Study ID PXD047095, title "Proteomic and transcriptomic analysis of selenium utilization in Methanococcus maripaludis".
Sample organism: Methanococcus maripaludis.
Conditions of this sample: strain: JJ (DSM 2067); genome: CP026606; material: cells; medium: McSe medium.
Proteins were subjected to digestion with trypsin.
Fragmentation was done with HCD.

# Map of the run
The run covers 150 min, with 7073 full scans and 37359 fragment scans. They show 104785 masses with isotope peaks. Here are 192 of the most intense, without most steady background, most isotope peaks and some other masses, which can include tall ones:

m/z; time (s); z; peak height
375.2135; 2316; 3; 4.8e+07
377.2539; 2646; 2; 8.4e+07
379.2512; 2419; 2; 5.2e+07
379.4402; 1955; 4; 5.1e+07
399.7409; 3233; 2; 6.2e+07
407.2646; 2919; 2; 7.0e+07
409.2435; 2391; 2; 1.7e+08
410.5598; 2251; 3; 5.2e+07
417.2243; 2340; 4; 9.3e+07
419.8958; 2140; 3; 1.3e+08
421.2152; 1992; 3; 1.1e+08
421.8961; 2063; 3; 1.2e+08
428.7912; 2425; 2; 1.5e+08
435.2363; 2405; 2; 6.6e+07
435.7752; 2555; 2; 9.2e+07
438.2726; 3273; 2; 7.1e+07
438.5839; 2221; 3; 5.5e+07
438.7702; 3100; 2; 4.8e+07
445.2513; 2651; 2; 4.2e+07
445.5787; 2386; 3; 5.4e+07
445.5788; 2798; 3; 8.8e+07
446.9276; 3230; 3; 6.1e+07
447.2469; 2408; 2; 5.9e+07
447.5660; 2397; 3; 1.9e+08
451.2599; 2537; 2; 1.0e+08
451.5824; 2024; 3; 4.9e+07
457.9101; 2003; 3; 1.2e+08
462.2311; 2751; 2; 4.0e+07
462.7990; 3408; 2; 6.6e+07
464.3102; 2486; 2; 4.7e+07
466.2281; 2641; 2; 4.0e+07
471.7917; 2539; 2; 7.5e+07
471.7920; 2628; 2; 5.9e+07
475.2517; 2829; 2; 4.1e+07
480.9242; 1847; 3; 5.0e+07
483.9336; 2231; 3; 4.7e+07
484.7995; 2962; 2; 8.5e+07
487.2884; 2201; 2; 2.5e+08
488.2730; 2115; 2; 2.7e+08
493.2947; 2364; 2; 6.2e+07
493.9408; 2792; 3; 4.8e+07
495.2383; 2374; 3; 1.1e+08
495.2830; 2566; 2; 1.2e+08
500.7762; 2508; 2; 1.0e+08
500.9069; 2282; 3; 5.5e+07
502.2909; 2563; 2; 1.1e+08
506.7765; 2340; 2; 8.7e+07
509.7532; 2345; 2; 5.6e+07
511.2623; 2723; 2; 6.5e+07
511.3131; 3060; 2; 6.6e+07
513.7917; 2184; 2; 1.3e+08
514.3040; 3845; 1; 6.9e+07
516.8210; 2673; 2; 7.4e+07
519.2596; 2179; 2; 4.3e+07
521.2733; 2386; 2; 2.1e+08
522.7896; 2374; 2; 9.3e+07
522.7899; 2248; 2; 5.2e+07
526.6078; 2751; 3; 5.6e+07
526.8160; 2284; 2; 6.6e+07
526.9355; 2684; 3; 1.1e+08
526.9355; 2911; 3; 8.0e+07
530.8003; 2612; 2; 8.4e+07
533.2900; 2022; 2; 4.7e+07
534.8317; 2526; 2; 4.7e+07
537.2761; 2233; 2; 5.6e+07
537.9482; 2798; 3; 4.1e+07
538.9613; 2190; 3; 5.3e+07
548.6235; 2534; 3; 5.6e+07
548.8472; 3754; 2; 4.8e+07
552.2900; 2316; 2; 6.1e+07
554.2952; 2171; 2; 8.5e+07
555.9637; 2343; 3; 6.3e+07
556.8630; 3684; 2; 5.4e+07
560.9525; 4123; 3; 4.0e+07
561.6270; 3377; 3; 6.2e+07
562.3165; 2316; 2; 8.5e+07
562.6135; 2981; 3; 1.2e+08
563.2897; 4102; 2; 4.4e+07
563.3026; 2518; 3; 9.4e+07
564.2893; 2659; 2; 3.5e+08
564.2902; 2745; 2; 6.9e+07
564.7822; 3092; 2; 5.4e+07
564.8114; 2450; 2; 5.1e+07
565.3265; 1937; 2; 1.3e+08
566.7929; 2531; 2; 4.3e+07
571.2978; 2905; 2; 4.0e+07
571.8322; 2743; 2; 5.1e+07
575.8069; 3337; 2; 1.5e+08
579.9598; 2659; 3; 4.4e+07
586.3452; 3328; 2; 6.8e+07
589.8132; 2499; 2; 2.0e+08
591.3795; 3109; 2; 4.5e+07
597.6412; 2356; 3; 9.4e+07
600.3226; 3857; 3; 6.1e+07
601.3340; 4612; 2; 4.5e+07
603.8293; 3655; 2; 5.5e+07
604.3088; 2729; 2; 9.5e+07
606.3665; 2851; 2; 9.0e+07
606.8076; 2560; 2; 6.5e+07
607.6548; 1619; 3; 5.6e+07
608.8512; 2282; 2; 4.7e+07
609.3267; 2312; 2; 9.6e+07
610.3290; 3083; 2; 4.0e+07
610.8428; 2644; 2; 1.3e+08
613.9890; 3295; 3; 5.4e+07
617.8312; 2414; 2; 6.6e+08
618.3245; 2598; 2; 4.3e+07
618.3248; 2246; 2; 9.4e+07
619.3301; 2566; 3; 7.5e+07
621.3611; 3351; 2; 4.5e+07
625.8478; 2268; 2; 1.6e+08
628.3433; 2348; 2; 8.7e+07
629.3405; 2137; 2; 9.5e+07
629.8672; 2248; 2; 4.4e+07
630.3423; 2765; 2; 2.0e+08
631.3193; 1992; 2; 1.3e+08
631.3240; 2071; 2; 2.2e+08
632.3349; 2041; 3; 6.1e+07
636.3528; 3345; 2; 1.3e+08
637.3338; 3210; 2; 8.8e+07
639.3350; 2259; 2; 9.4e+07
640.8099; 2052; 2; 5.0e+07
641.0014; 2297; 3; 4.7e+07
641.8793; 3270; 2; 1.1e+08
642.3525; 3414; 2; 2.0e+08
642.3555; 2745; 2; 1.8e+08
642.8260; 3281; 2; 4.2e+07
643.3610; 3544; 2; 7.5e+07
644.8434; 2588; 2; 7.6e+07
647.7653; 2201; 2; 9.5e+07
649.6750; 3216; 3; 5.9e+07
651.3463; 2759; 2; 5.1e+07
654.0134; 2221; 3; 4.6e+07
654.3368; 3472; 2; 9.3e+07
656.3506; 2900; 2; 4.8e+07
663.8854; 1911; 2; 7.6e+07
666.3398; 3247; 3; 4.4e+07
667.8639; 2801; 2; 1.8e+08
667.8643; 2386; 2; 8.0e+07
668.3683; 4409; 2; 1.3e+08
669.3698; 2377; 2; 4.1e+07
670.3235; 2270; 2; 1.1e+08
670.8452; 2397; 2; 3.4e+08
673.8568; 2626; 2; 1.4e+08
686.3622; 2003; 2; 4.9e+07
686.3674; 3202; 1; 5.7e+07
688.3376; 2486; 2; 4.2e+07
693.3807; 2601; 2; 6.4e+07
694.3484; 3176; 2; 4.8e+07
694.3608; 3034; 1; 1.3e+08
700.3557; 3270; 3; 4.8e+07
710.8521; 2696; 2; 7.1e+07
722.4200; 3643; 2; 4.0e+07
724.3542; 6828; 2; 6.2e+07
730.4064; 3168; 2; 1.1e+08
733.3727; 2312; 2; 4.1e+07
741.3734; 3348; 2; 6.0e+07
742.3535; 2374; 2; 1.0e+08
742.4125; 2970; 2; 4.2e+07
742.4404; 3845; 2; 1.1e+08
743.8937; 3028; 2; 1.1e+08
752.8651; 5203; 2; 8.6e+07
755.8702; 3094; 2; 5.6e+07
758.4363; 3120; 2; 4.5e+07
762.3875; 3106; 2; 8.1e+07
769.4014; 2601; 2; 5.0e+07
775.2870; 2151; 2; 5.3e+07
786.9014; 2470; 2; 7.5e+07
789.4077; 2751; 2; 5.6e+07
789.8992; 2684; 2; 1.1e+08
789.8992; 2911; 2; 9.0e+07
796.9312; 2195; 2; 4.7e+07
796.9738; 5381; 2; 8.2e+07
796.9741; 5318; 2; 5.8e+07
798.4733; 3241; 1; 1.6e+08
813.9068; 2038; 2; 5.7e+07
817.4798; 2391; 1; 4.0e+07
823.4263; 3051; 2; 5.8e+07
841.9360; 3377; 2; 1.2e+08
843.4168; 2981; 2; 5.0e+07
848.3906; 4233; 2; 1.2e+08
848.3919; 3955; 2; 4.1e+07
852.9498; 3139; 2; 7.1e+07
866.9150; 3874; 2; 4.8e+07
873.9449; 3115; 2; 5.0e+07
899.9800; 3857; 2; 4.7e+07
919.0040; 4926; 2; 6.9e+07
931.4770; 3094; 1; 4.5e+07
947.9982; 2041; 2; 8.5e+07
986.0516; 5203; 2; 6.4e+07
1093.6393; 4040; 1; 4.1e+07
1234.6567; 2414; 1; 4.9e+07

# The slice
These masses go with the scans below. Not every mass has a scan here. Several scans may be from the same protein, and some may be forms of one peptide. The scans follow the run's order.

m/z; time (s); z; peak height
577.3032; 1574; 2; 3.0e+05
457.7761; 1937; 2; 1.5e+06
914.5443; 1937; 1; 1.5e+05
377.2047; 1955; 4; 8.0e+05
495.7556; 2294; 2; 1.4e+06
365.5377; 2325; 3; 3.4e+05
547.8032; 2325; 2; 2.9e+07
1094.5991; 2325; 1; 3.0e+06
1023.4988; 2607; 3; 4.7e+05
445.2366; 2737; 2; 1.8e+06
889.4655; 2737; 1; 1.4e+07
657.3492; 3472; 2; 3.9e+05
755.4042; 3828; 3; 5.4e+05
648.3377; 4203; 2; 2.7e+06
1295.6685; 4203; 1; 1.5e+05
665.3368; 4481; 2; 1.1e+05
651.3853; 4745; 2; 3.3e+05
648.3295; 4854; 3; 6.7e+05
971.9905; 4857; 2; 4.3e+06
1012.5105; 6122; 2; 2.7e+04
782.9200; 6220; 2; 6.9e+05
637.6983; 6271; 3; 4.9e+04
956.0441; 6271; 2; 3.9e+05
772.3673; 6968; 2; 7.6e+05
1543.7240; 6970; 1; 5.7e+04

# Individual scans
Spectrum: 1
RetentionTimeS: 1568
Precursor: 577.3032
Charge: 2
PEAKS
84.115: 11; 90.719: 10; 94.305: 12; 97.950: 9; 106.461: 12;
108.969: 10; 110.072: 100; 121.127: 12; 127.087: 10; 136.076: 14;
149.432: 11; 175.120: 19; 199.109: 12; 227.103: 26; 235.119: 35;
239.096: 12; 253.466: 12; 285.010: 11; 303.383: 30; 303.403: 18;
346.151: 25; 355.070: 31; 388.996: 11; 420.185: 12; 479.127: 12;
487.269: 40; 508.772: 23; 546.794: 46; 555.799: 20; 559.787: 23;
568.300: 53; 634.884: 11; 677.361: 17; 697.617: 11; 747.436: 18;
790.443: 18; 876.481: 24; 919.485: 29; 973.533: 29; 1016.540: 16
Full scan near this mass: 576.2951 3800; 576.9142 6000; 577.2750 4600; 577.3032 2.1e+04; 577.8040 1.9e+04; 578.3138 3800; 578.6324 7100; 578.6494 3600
Candidate: HPEITEK[Carbamyl]TR
Match confidence: 0.85
Annotation: 110.07 = imm. H, 568.30 = parent-H2O(2+), 235.12 = b2, 919.49 = y7, 346.15 = b3-H2O, 508.77 = y8(2+), 175.12 = y1, 790.44 = y6, 677.36 = y5, 1016.54 = y8

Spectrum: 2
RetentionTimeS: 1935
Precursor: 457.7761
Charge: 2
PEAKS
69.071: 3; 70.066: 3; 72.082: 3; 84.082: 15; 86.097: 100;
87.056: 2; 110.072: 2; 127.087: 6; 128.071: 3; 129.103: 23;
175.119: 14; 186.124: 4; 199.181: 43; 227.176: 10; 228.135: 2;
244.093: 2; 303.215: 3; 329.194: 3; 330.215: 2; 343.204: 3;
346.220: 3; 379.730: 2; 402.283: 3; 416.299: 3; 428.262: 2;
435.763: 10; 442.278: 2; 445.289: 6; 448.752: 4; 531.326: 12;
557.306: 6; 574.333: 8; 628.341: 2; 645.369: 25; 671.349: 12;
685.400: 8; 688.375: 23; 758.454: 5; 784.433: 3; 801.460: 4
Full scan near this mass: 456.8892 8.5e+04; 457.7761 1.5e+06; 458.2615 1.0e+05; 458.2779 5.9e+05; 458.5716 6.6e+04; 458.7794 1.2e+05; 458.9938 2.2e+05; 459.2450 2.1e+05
Candidate: ILNEVK[Carbamyl]R
Match confidence: 0.90
Annotation: 86.10 = imm. L/I, 199.18 = a2, 688.38 = y5, 175.12 = y1, 671.35 = y5-NH3, 227.18 = b2, 574.33 = y4, 557.31 = y4-NH3, 445.29 = y3, 801.46 = y6, 784.43 = y6-NH3, 72.08 = imm. V, 346.22 = y2, 329.19 = y2-NH3, 228.14 = int. LN, 244.09 = int. NE, 428.26 = y3-NH3, 87.06 = imm. N

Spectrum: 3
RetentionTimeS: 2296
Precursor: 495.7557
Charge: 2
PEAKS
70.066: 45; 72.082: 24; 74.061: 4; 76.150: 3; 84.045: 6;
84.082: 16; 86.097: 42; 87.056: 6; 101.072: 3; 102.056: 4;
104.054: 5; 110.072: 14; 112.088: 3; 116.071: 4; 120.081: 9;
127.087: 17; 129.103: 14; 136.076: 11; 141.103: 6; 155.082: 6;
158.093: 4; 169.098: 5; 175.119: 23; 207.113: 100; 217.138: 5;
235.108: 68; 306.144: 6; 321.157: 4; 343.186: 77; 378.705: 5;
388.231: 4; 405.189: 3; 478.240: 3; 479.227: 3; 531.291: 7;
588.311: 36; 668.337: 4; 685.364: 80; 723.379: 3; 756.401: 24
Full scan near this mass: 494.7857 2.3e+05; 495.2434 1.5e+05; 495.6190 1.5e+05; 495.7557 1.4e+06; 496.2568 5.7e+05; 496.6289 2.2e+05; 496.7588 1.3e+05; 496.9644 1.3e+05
Candidate: SFAPGE[Methyl]NVR
Match confidence: 0.90
Annotation: 207.11 = a2, 685.36 = y6, 343.19 = y6(2+), 235.11 = b2, 70.07 = imm. P, 588.31 = y5, 756.40 = y7, 72.08 = imm. V, 175.12 = y1, 127.09 = int. PG-CO, 120.08 = imm. F, 531.29 = y4, 141.10 = int. AP-CO, 306.14 = b3, 155.08 = int. PG, 87.06 = imm. N, 378.71 = y7(2+), 169.10 = int. AP, 158.09 = y1-NH3, 668.34 = y6-NH3, 388.23 = y3, 112.09 = imm. R-NH3

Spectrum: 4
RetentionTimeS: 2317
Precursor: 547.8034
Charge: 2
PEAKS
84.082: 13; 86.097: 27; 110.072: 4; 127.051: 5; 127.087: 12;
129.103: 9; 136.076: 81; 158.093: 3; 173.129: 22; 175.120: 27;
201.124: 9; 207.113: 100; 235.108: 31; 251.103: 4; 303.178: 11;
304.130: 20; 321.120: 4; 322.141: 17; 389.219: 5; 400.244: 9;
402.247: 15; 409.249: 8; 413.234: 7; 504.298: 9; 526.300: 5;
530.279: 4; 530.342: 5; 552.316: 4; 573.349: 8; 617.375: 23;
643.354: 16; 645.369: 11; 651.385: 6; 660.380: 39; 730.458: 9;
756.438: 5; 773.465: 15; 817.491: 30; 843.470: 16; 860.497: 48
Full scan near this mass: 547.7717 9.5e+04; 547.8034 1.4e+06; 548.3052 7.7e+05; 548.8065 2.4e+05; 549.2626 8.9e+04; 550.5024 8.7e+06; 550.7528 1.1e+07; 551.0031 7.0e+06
Candidate: AYSLSK[Carbamyl]VQR
Match confidence: 0.90
Annotation: 207.11 = a2, 136.08 = imm. Y, 860.50 = y7, 660.38 = y5, 235.11 = b2, 86.10 = imm. L/I, 175.12 = y1, 173.13 = int. SL-CO, 304.13 = b3-H2O, 322.14 = b3, 643.35 = y5-NH3, 843.47 = y7-NH3, 402.25 = y3, 773.47 = y6, 303.18 = y2, 201.12 = int. SL, 573.35 = y4, 756.44 = y6-NH3, 251.10 = int. YS, 158.09 = y1-NH3

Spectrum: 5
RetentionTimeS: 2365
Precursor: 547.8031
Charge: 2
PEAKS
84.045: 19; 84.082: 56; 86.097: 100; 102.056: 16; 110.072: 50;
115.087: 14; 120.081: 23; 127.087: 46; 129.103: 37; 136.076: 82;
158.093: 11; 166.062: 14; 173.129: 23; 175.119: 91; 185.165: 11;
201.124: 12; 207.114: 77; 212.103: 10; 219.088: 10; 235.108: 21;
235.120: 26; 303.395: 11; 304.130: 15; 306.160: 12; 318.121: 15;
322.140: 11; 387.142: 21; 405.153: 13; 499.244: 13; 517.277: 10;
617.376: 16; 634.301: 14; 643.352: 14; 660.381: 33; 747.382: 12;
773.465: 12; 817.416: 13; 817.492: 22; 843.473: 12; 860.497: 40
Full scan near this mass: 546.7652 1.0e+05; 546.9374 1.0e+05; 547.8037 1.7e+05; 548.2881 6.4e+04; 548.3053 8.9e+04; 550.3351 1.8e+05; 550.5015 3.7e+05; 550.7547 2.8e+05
The same precursor as scan 4. The peaks in common include scan 4's b2, b3, y1, y5, y6 and y7.
Candidate: AYSLSK[Carbamyl]VQR
Match confidence: 0.85
Annotation: 86.10 = imm. L/I, 175.12 = y1, 136.08 = imm. Y, 207.11 = a2, 860.50 = y7, 660.38 = y5, 173.13 = int. SL-CO, 235.11 = b2, 84.05 = imm. Q-NH3, 304.13 = b3-H2O, 643.35 = y5-NH3, 843.47 = y7-NH3, 201.12 = int. SL, 773.47 = y6, 158.09 = y1-NH3, 322.14 = b3

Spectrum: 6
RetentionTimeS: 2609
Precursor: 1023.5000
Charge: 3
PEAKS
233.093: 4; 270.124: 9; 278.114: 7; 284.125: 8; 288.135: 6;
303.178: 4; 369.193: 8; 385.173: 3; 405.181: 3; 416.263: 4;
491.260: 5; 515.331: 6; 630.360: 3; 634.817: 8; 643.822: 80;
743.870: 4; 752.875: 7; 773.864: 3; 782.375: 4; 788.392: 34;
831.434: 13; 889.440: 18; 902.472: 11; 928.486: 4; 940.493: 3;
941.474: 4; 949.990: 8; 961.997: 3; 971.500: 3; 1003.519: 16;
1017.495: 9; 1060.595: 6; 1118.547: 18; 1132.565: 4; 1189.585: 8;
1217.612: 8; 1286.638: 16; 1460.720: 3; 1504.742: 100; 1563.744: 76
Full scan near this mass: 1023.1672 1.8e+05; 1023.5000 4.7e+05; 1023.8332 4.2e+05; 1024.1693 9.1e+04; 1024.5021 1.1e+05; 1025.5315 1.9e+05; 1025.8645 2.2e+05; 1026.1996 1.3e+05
Candidate: none found

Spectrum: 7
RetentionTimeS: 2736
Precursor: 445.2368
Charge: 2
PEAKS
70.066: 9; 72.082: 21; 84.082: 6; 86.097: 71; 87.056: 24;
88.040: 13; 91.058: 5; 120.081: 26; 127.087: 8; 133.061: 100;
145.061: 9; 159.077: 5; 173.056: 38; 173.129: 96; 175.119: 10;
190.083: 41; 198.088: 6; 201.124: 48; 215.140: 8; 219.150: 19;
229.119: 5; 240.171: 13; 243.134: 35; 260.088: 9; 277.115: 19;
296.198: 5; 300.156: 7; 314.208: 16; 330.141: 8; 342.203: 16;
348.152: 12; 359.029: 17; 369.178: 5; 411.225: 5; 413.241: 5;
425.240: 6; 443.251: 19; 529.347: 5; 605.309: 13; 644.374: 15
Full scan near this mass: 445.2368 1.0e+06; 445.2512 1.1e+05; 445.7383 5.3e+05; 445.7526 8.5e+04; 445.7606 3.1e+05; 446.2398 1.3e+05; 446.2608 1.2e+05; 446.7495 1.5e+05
Candidate: SIIEVASGN
Match confidence: 0.99
Annotation: 133.06 = y1, 173.13 = a2, 86.10 = imm. L/I, 201.12 = b2, 190.08 = y2, 173.06 = y2-NH3, 243.13 = int. IE, 87.06 = imm. N, 72.08 = imm. V, 443.25 = b4, 277.12 = y3, 314.21 = b3, 342.20 = int. IEV, 348.15 = y4, 145.06 = int. SG, 260.09 = y3-NH3, 330.14 = y4-H2O, 215.14 = int. IE-CO, 300.16 = int. EVA, 425.24 = b4-H2O, 159.08 = int. AS, 229.12 = int. EV, 413.24 = int. IEVA, 296.20 = b3-H2O

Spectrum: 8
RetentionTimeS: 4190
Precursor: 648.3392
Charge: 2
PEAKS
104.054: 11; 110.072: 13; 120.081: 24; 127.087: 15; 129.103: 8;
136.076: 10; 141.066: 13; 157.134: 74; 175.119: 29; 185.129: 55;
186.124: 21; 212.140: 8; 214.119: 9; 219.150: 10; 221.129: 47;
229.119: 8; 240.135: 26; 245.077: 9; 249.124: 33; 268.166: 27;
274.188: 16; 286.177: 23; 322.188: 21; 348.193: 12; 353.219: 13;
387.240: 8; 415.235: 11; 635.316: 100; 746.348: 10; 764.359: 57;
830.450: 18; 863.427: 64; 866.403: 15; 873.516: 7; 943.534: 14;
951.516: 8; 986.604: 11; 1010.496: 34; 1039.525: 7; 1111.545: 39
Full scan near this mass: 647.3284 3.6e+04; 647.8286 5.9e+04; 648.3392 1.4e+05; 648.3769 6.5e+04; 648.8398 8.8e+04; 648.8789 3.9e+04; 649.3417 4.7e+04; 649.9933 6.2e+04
Candidate: AITFVEPSEFR
Match confidence: 0.99
Annotation: 635.32 = y5, 157.13 = a2, 863.43 = y7, 764.36 = y6, 185.13 = b2, 221.13 = int. TF-CO, 1111.55 = y9, 1010.50 = y8, 249.12 = int. TF, 175.12 = y1, 268.17 = b3-H2O, 120.08 = imm. F, 286.18 = b3, 322.19 = y2, 348.19 = int. TFV, 415.24 = b4-H2O, 746.35 = y6-H2O, 229.12 = int. VE

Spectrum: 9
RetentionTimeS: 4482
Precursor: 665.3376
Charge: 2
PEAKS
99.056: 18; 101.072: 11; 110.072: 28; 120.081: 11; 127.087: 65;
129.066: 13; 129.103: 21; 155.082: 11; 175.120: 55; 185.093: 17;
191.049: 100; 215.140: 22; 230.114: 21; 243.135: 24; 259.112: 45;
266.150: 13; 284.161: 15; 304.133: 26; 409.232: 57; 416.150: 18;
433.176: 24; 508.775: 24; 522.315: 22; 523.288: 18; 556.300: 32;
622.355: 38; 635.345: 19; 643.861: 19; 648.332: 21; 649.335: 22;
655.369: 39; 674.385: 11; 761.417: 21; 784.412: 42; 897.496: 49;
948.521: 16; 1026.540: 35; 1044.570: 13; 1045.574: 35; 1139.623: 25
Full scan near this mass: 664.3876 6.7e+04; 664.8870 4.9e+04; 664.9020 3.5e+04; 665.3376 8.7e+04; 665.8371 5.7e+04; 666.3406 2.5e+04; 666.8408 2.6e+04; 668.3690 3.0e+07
Candidate: [Carbamyl]-M[Oxidation]IELEVFPHR
Match confidence: 0.90
Annotation: 191.05 = b1, 409.23 = y3, 175.12 = y1, 897.50 = y7, 784.41 = y6, 655.37 = y5, 1026.54 = y8, 556.30 = y4, 110.07 = imm. H, 304.13 = b2, 1139.62 = y9, 243.14 = int. IE, 433.18 = b3, 215.14 = int. IE-CO, 120.08 = imm. F

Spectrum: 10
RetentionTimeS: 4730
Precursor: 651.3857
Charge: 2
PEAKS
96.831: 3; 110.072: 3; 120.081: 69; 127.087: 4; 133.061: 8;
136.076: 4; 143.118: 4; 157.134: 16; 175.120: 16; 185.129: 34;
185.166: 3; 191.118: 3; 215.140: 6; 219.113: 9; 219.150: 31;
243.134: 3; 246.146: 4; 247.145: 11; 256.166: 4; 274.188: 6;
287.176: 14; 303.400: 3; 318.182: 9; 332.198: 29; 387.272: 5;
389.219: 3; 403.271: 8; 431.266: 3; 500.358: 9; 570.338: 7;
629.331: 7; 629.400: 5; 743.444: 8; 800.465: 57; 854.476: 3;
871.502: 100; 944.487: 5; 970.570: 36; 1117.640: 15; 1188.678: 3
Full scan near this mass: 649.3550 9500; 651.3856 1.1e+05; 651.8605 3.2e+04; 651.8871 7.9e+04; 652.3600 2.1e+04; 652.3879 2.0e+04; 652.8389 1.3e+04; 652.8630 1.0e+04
Candidate: LAFVAGNELIVR
Match confidence: 0.99
Annotation: 871.50 = y8, 120.08 = imm. F, 800.47 = y7, 970.57 = y9, 185.13 = b2, 219.15 = int. FV-CO, 332.20 = b3, 175.12 = y1, 157.13 = a2, 1117.64 = y10, 247.15 = int. FV, 500.36 = y4, 318.18 = int. AFV, 219.11 = int. AF, 743.44 = y6, 403.27 = a4, 274.19 = y2, 215.14 = int. EL-CO, 629.40 = y5, 387.27 = y3, 1188.68 = y11, 431.27 = b4, 389.22 = int. AFVA, 191.12 = int. AF-CO, 243.13 = int. EL, 854.48 = y8-NH3

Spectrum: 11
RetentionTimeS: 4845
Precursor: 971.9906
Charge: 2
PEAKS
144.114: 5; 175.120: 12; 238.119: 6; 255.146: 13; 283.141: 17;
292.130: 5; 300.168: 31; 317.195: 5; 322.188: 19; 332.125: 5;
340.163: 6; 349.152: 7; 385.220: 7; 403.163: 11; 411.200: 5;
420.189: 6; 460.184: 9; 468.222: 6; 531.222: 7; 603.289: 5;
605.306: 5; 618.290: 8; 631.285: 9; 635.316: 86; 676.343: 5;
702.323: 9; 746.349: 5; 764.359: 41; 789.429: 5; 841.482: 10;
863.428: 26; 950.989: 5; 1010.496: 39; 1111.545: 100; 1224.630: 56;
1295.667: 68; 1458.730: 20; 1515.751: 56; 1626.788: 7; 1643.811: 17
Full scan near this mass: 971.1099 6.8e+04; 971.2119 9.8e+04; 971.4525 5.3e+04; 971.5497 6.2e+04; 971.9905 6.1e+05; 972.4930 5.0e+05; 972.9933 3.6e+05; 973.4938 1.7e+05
Compared with scan 8, the neutral mass is about 647.30 Da heavier. Shared peaks include scan 8's y1, y2, y5, y6, y7, y8 and y9.
Candidate: AGK[Carbamyl]QGYAITFVEPSEFR
Match confidence: 0.90
Annotation: 1111.55 = y9, 635.32 = y5, 1295.67 = y11, 1515.75 = y13, 1224.63 = y10, 764.36 = y6, 1010.50 = y8, 300.17 = b3, 863.43 = y7, 1458.73 = y12, 322.19 = y2, 283.14 = b3-NH3, 1643.81 = y14, 175.12 = y1, 631.29 = b6-NH3, 702.32 = b7-NH3, 618.29 = y5-NH3, 1626.79 = y14-NH3, 349.15 = int. QGY, 420.19 = int. QGYA, 468.22 = b5-NH3, 746.35 = y6-H2O, 292.13 = int. GYA, 411.20 = b4-NH3

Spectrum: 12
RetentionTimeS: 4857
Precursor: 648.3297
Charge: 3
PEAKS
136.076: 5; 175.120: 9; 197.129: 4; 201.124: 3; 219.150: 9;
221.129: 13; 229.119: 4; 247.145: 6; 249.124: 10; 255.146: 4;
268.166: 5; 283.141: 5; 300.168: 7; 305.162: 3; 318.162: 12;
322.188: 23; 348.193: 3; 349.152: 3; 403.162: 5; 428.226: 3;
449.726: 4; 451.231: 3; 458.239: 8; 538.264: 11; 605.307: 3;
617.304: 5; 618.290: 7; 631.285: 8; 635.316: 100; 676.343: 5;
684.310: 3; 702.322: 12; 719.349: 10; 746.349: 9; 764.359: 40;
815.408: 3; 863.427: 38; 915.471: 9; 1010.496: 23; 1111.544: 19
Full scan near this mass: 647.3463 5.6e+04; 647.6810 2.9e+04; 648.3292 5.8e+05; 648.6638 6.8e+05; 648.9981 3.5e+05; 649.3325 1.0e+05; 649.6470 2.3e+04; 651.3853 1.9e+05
The same neutral mass as scan 11, in a different charge state and at about the same time. The peaks in common include scan 11's b3, y1, y2, y5, y6, y7, y8 and y9.
Candidate: AGK[Carbamyl]QGYAITFVEPSEFR
Match confidence: 0.90
Annotation: 635.32 = y5, 764.36 = y6, 863.43 = y7, 1010.50 = y8, 322.19 = y2, 1111.54 = y9, 221.13 = int. TF-CO, 702.32 = b7-NH3, 318.16 = y5(2+), 538.26 = y4, 249.12 = int. TF, 719.35 = b7, 175.12 = y1, 219.15 = int. FV-CO, 915.47 = b9-H2O, 746.35 = y6-H2O, 458.24 = b9-H2O(2+), 631.29 = b6-NH3, 618.29 = y5-NH3, 300.17 = b3, 247.15 = int. FV, 136.08 = imm. Y, 617.30 = y5-H2O, 283.14 = b3-NH3, 229.12 = int. VE, 201.12 = int. VE-CO, 349.15 = int. QGY, 815.41 = b8-NH3, 451.23 = y3, 305.16 = y2-NH3, 428.23 = b4, 348.19 = int. YAI

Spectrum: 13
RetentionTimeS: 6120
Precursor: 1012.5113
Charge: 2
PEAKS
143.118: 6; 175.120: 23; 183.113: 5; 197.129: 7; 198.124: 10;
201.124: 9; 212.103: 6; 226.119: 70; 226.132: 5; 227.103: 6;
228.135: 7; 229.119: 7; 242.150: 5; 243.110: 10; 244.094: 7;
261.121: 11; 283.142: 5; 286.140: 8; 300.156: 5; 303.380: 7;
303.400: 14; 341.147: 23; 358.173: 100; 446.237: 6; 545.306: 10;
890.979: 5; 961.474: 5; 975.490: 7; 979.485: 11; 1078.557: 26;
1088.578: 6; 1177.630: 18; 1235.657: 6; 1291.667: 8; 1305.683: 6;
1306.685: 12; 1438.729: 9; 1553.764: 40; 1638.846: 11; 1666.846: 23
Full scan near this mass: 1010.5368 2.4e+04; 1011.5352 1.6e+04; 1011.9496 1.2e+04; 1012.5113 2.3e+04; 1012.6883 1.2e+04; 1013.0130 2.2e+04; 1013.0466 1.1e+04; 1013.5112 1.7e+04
Candidate: GIDINDLTHVVNFDIPQN
Match confidence: 0.99
Annotation: 358.17 = y3, 226.12 = int. PQ, 1553.76 = b14, 1078.56 = b10, 341.15 = y3-NH3, 1666.85 = b15, 1177.63 = b11, 1638.85 = a15, 979.49 = b9, 261.12 = y2, 243.11 = y2-H2O, 198.12 = int. PQ-CO, 201.12 = int. ID-CO, 1438.73 = b13, 1291.67 = b12, 286.14 = b3, 229.12 = int. ID, 244.09 = y2-NH3, 975.49 = y17-NH3(2+), 228.14 = int. IN, 143.12 = a2, 961.47 = b9-H2O

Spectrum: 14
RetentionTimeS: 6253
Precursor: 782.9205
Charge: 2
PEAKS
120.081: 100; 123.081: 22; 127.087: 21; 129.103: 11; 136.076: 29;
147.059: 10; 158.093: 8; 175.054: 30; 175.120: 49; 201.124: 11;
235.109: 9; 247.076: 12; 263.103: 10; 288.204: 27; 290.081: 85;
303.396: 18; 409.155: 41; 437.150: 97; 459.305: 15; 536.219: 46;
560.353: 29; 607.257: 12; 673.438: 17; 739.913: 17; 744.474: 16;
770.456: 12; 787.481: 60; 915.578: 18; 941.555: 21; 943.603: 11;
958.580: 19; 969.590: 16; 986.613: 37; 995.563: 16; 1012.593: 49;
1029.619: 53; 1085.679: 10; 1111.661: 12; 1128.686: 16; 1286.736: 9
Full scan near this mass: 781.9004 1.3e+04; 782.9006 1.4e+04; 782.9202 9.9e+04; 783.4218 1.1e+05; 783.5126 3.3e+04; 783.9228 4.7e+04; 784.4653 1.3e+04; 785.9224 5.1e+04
Candidate: no peptide assigned

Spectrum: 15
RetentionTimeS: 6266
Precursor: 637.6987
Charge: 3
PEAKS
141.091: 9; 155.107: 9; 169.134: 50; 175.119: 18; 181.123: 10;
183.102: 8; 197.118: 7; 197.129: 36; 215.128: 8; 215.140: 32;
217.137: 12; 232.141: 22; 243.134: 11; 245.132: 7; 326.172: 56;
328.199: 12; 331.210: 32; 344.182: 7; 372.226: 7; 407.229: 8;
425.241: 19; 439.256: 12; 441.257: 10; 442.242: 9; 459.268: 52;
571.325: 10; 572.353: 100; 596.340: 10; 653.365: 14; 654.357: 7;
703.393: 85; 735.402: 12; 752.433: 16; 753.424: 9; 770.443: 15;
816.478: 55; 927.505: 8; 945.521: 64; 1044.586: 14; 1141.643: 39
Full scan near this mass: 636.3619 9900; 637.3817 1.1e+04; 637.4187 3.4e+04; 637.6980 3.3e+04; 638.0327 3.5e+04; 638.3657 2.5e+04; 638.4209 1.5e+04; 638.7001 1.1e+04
Candidate: EITVK[Carbamyl]GVPVELMLQVGR
Match confidence: 0.90
Annotation: 572.35 = y5, 703.39 = y6, 945.52 = y8, 326.17 = b3-H2O, 816.48 = y7, 459.27 = y4, 169.13 = int. VP-CO, 1141.64 = y10, 197.13 = int. VP, 215.14 = a2, 331.21 = y3, 232.14 = y2, 425.24 = b4-H2O, 175.12 = y1, 752.43 = b7-H2O, 770.44 = b7, 1044.59 = y9, 653.37 = b6-H2O, 217.14 = int. LM-CO, 328.20 = int. VK[Carbamyl]G, 439.26 = int. PVEL, 243.13 = b2, 571.33 = y10(2+), 441.26 = y4-H2O, 596.34 = b5-H2O, 442.24 = y4-NH3, 927.51 = y8-H2O, 372.23 = int. TVK[Carbamyl], 245.13 = int. LM, 344.18 = b3

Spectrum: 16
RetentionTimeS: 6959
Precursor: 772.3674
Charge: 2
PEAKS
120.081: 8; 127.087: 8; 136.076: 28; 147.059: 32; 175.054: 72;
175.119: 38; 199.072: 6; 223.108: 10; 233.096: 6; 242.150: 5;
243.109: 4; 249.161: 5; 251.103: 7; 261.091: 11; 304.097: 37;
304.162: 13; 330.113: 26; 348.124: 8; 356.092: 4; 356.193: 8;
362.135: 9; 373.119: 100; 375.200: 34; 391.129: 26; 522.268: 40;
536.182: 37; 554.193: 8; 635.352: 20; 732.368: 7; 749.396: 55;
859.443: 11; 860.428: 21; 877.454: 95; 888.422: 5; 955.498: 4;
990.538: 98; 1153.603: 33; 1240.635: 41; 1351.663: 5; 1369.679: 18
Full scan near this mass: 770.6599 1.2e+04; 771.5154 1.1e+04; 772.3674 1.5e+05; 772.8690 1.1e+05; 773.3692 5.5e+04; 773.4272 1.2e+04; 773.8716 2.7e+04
Candidate: [Carbamyl]-MESYIQNLFAER
Match confidence: 0.90
Annotation: 373.12 = b3-H2O, 990.54 = y8, 877.45 = y7, 175.05 = b1, 749.40 = y6, 1240.64 = y10, 522.27 = y4, 175.12 = y1, 536.18 = b4-H2O, 304.10 = b2, 375.20 = y3, 1153.60 = y9, 147.06 = a1, 136.08 = imm. Y, 391.13 = b3, 860.43 = y7-NH3, 635.35 = y5, 1369.68 = y11, 304.16 = y2, 859.44 = y7-H2O, 223.11 = int. SY-CO, 356.19 = int. IQN, 554.19 = b4, 120.08 = imm. F, 251.10 = int. SY, 732.37 = y6-NH3, 1351.66 = y11-H2O, 242.15 = int. IQ, 243.11 = int. QN

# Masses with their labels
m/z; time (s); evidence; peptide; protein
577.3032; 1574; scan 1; HPEITEK[Carbamyl]TR; dapL
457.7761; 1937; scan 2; ILNEVK[Carbamyl]R; dapL
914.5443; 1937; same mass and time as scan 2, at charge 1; ILNEVK[Carbamyl]R; dapL
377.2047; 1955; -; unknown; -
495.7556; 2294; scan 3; SFAPGE[Methyl]NVR; RNA helicase (A0A7J9SDY1)
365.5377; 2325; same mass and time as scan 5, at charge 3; AYSLSK[Carbamyl]VQR; Methyl-coenzyme M reductase subunit D (A0A7J9NQX4)
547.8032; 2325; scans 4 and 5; AYSLSK[Carbamyl]VQR; Methyl-coenzyme M reductase subunit D (A0A7J9NQX4)
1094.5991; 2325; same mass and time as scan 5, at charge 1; AYSLSK[Carbamyl]VQR; Methyl-coenzyme M reductase subunit D (A0A7J9NQX4)
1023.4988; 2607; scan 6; unknown; -
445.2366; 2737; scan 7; SIIEVASGN; RNA helicase (A0A7J9SDY1)
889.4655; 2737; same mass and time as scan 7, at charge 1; SIIEVASGN; RNA helicase (A0A7J9SDY1)
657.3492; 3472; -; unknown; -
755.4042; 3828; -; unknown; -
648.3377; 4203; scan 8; AITFVEPSEFR; RNA helicase (A0A7J9SDY1)
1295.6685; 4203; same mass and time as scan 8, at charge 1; AITFVEPSEFR; RNA helicase (A0A7J9SDY1)
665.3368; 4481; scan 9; [Carbamyl]-M[Oxidation]IELEVFPHR; Methyl-coenzyme M reductase subunit D (A0A7J9NQX4)
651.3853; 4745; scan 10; LAFVAGNELIVR; dapL
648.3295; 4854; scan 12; AGK[Carbamyl]QGYAITFVEPSEFR; RNA helicase (A0A7J9SDY1)
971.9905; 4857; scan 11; AGK[Carbamyl]QGYAITFVEPSEFR; RNA helicase (A0A7J9SDY1)
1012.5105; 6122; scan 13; GIDINDLTHVVNFDIPQN; RNA helicase (A0A7J9SDY1)
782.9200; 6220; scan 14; unknown; -
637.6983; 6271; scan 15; EITVK[Carbamyl]GVPVELMLQVGR; Methyl-coenzyme M reductase subunit D (A0A7J9NQX4)
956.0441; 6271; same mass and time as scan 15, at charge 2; EITVK[Carbamyl]GVPVELMLQVGR; Methyl-coenzyme M reductase subunit D (A0A7J9NQX4)
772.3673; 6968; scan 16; [Carbamyl]-MESYIQNLFAER; dapL
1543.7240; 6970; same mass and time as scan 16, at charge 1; [Carbamyl]-MESYIQNLFAER; dapL

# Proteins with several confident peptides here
- Scans 1, 2, 10 and 16: 4 peptides of LL-diaminopimelate aminotransferase (dapL, Q6LX26). These scans cover residues 1-12, 260-271, 298-306 and 400-406 of its 416 residues.
- Scans 3, 7, 8, 11, 12 and 13: 5 peptides of RNA helicase (HNP93_001436, A0A7J9SDY1). These scans cover residues 304-321, 335-351, 456-464 and 530-538 of its 538 residues.
- Scans 4, 5, 9 and 15: 3 peptides of Methyl-coenzyme M reductase subunit D (HNP85_001271, A0A7J9NQX4). These scans cover residues 1-10, 24-32 and 61-77 of its 159 residues.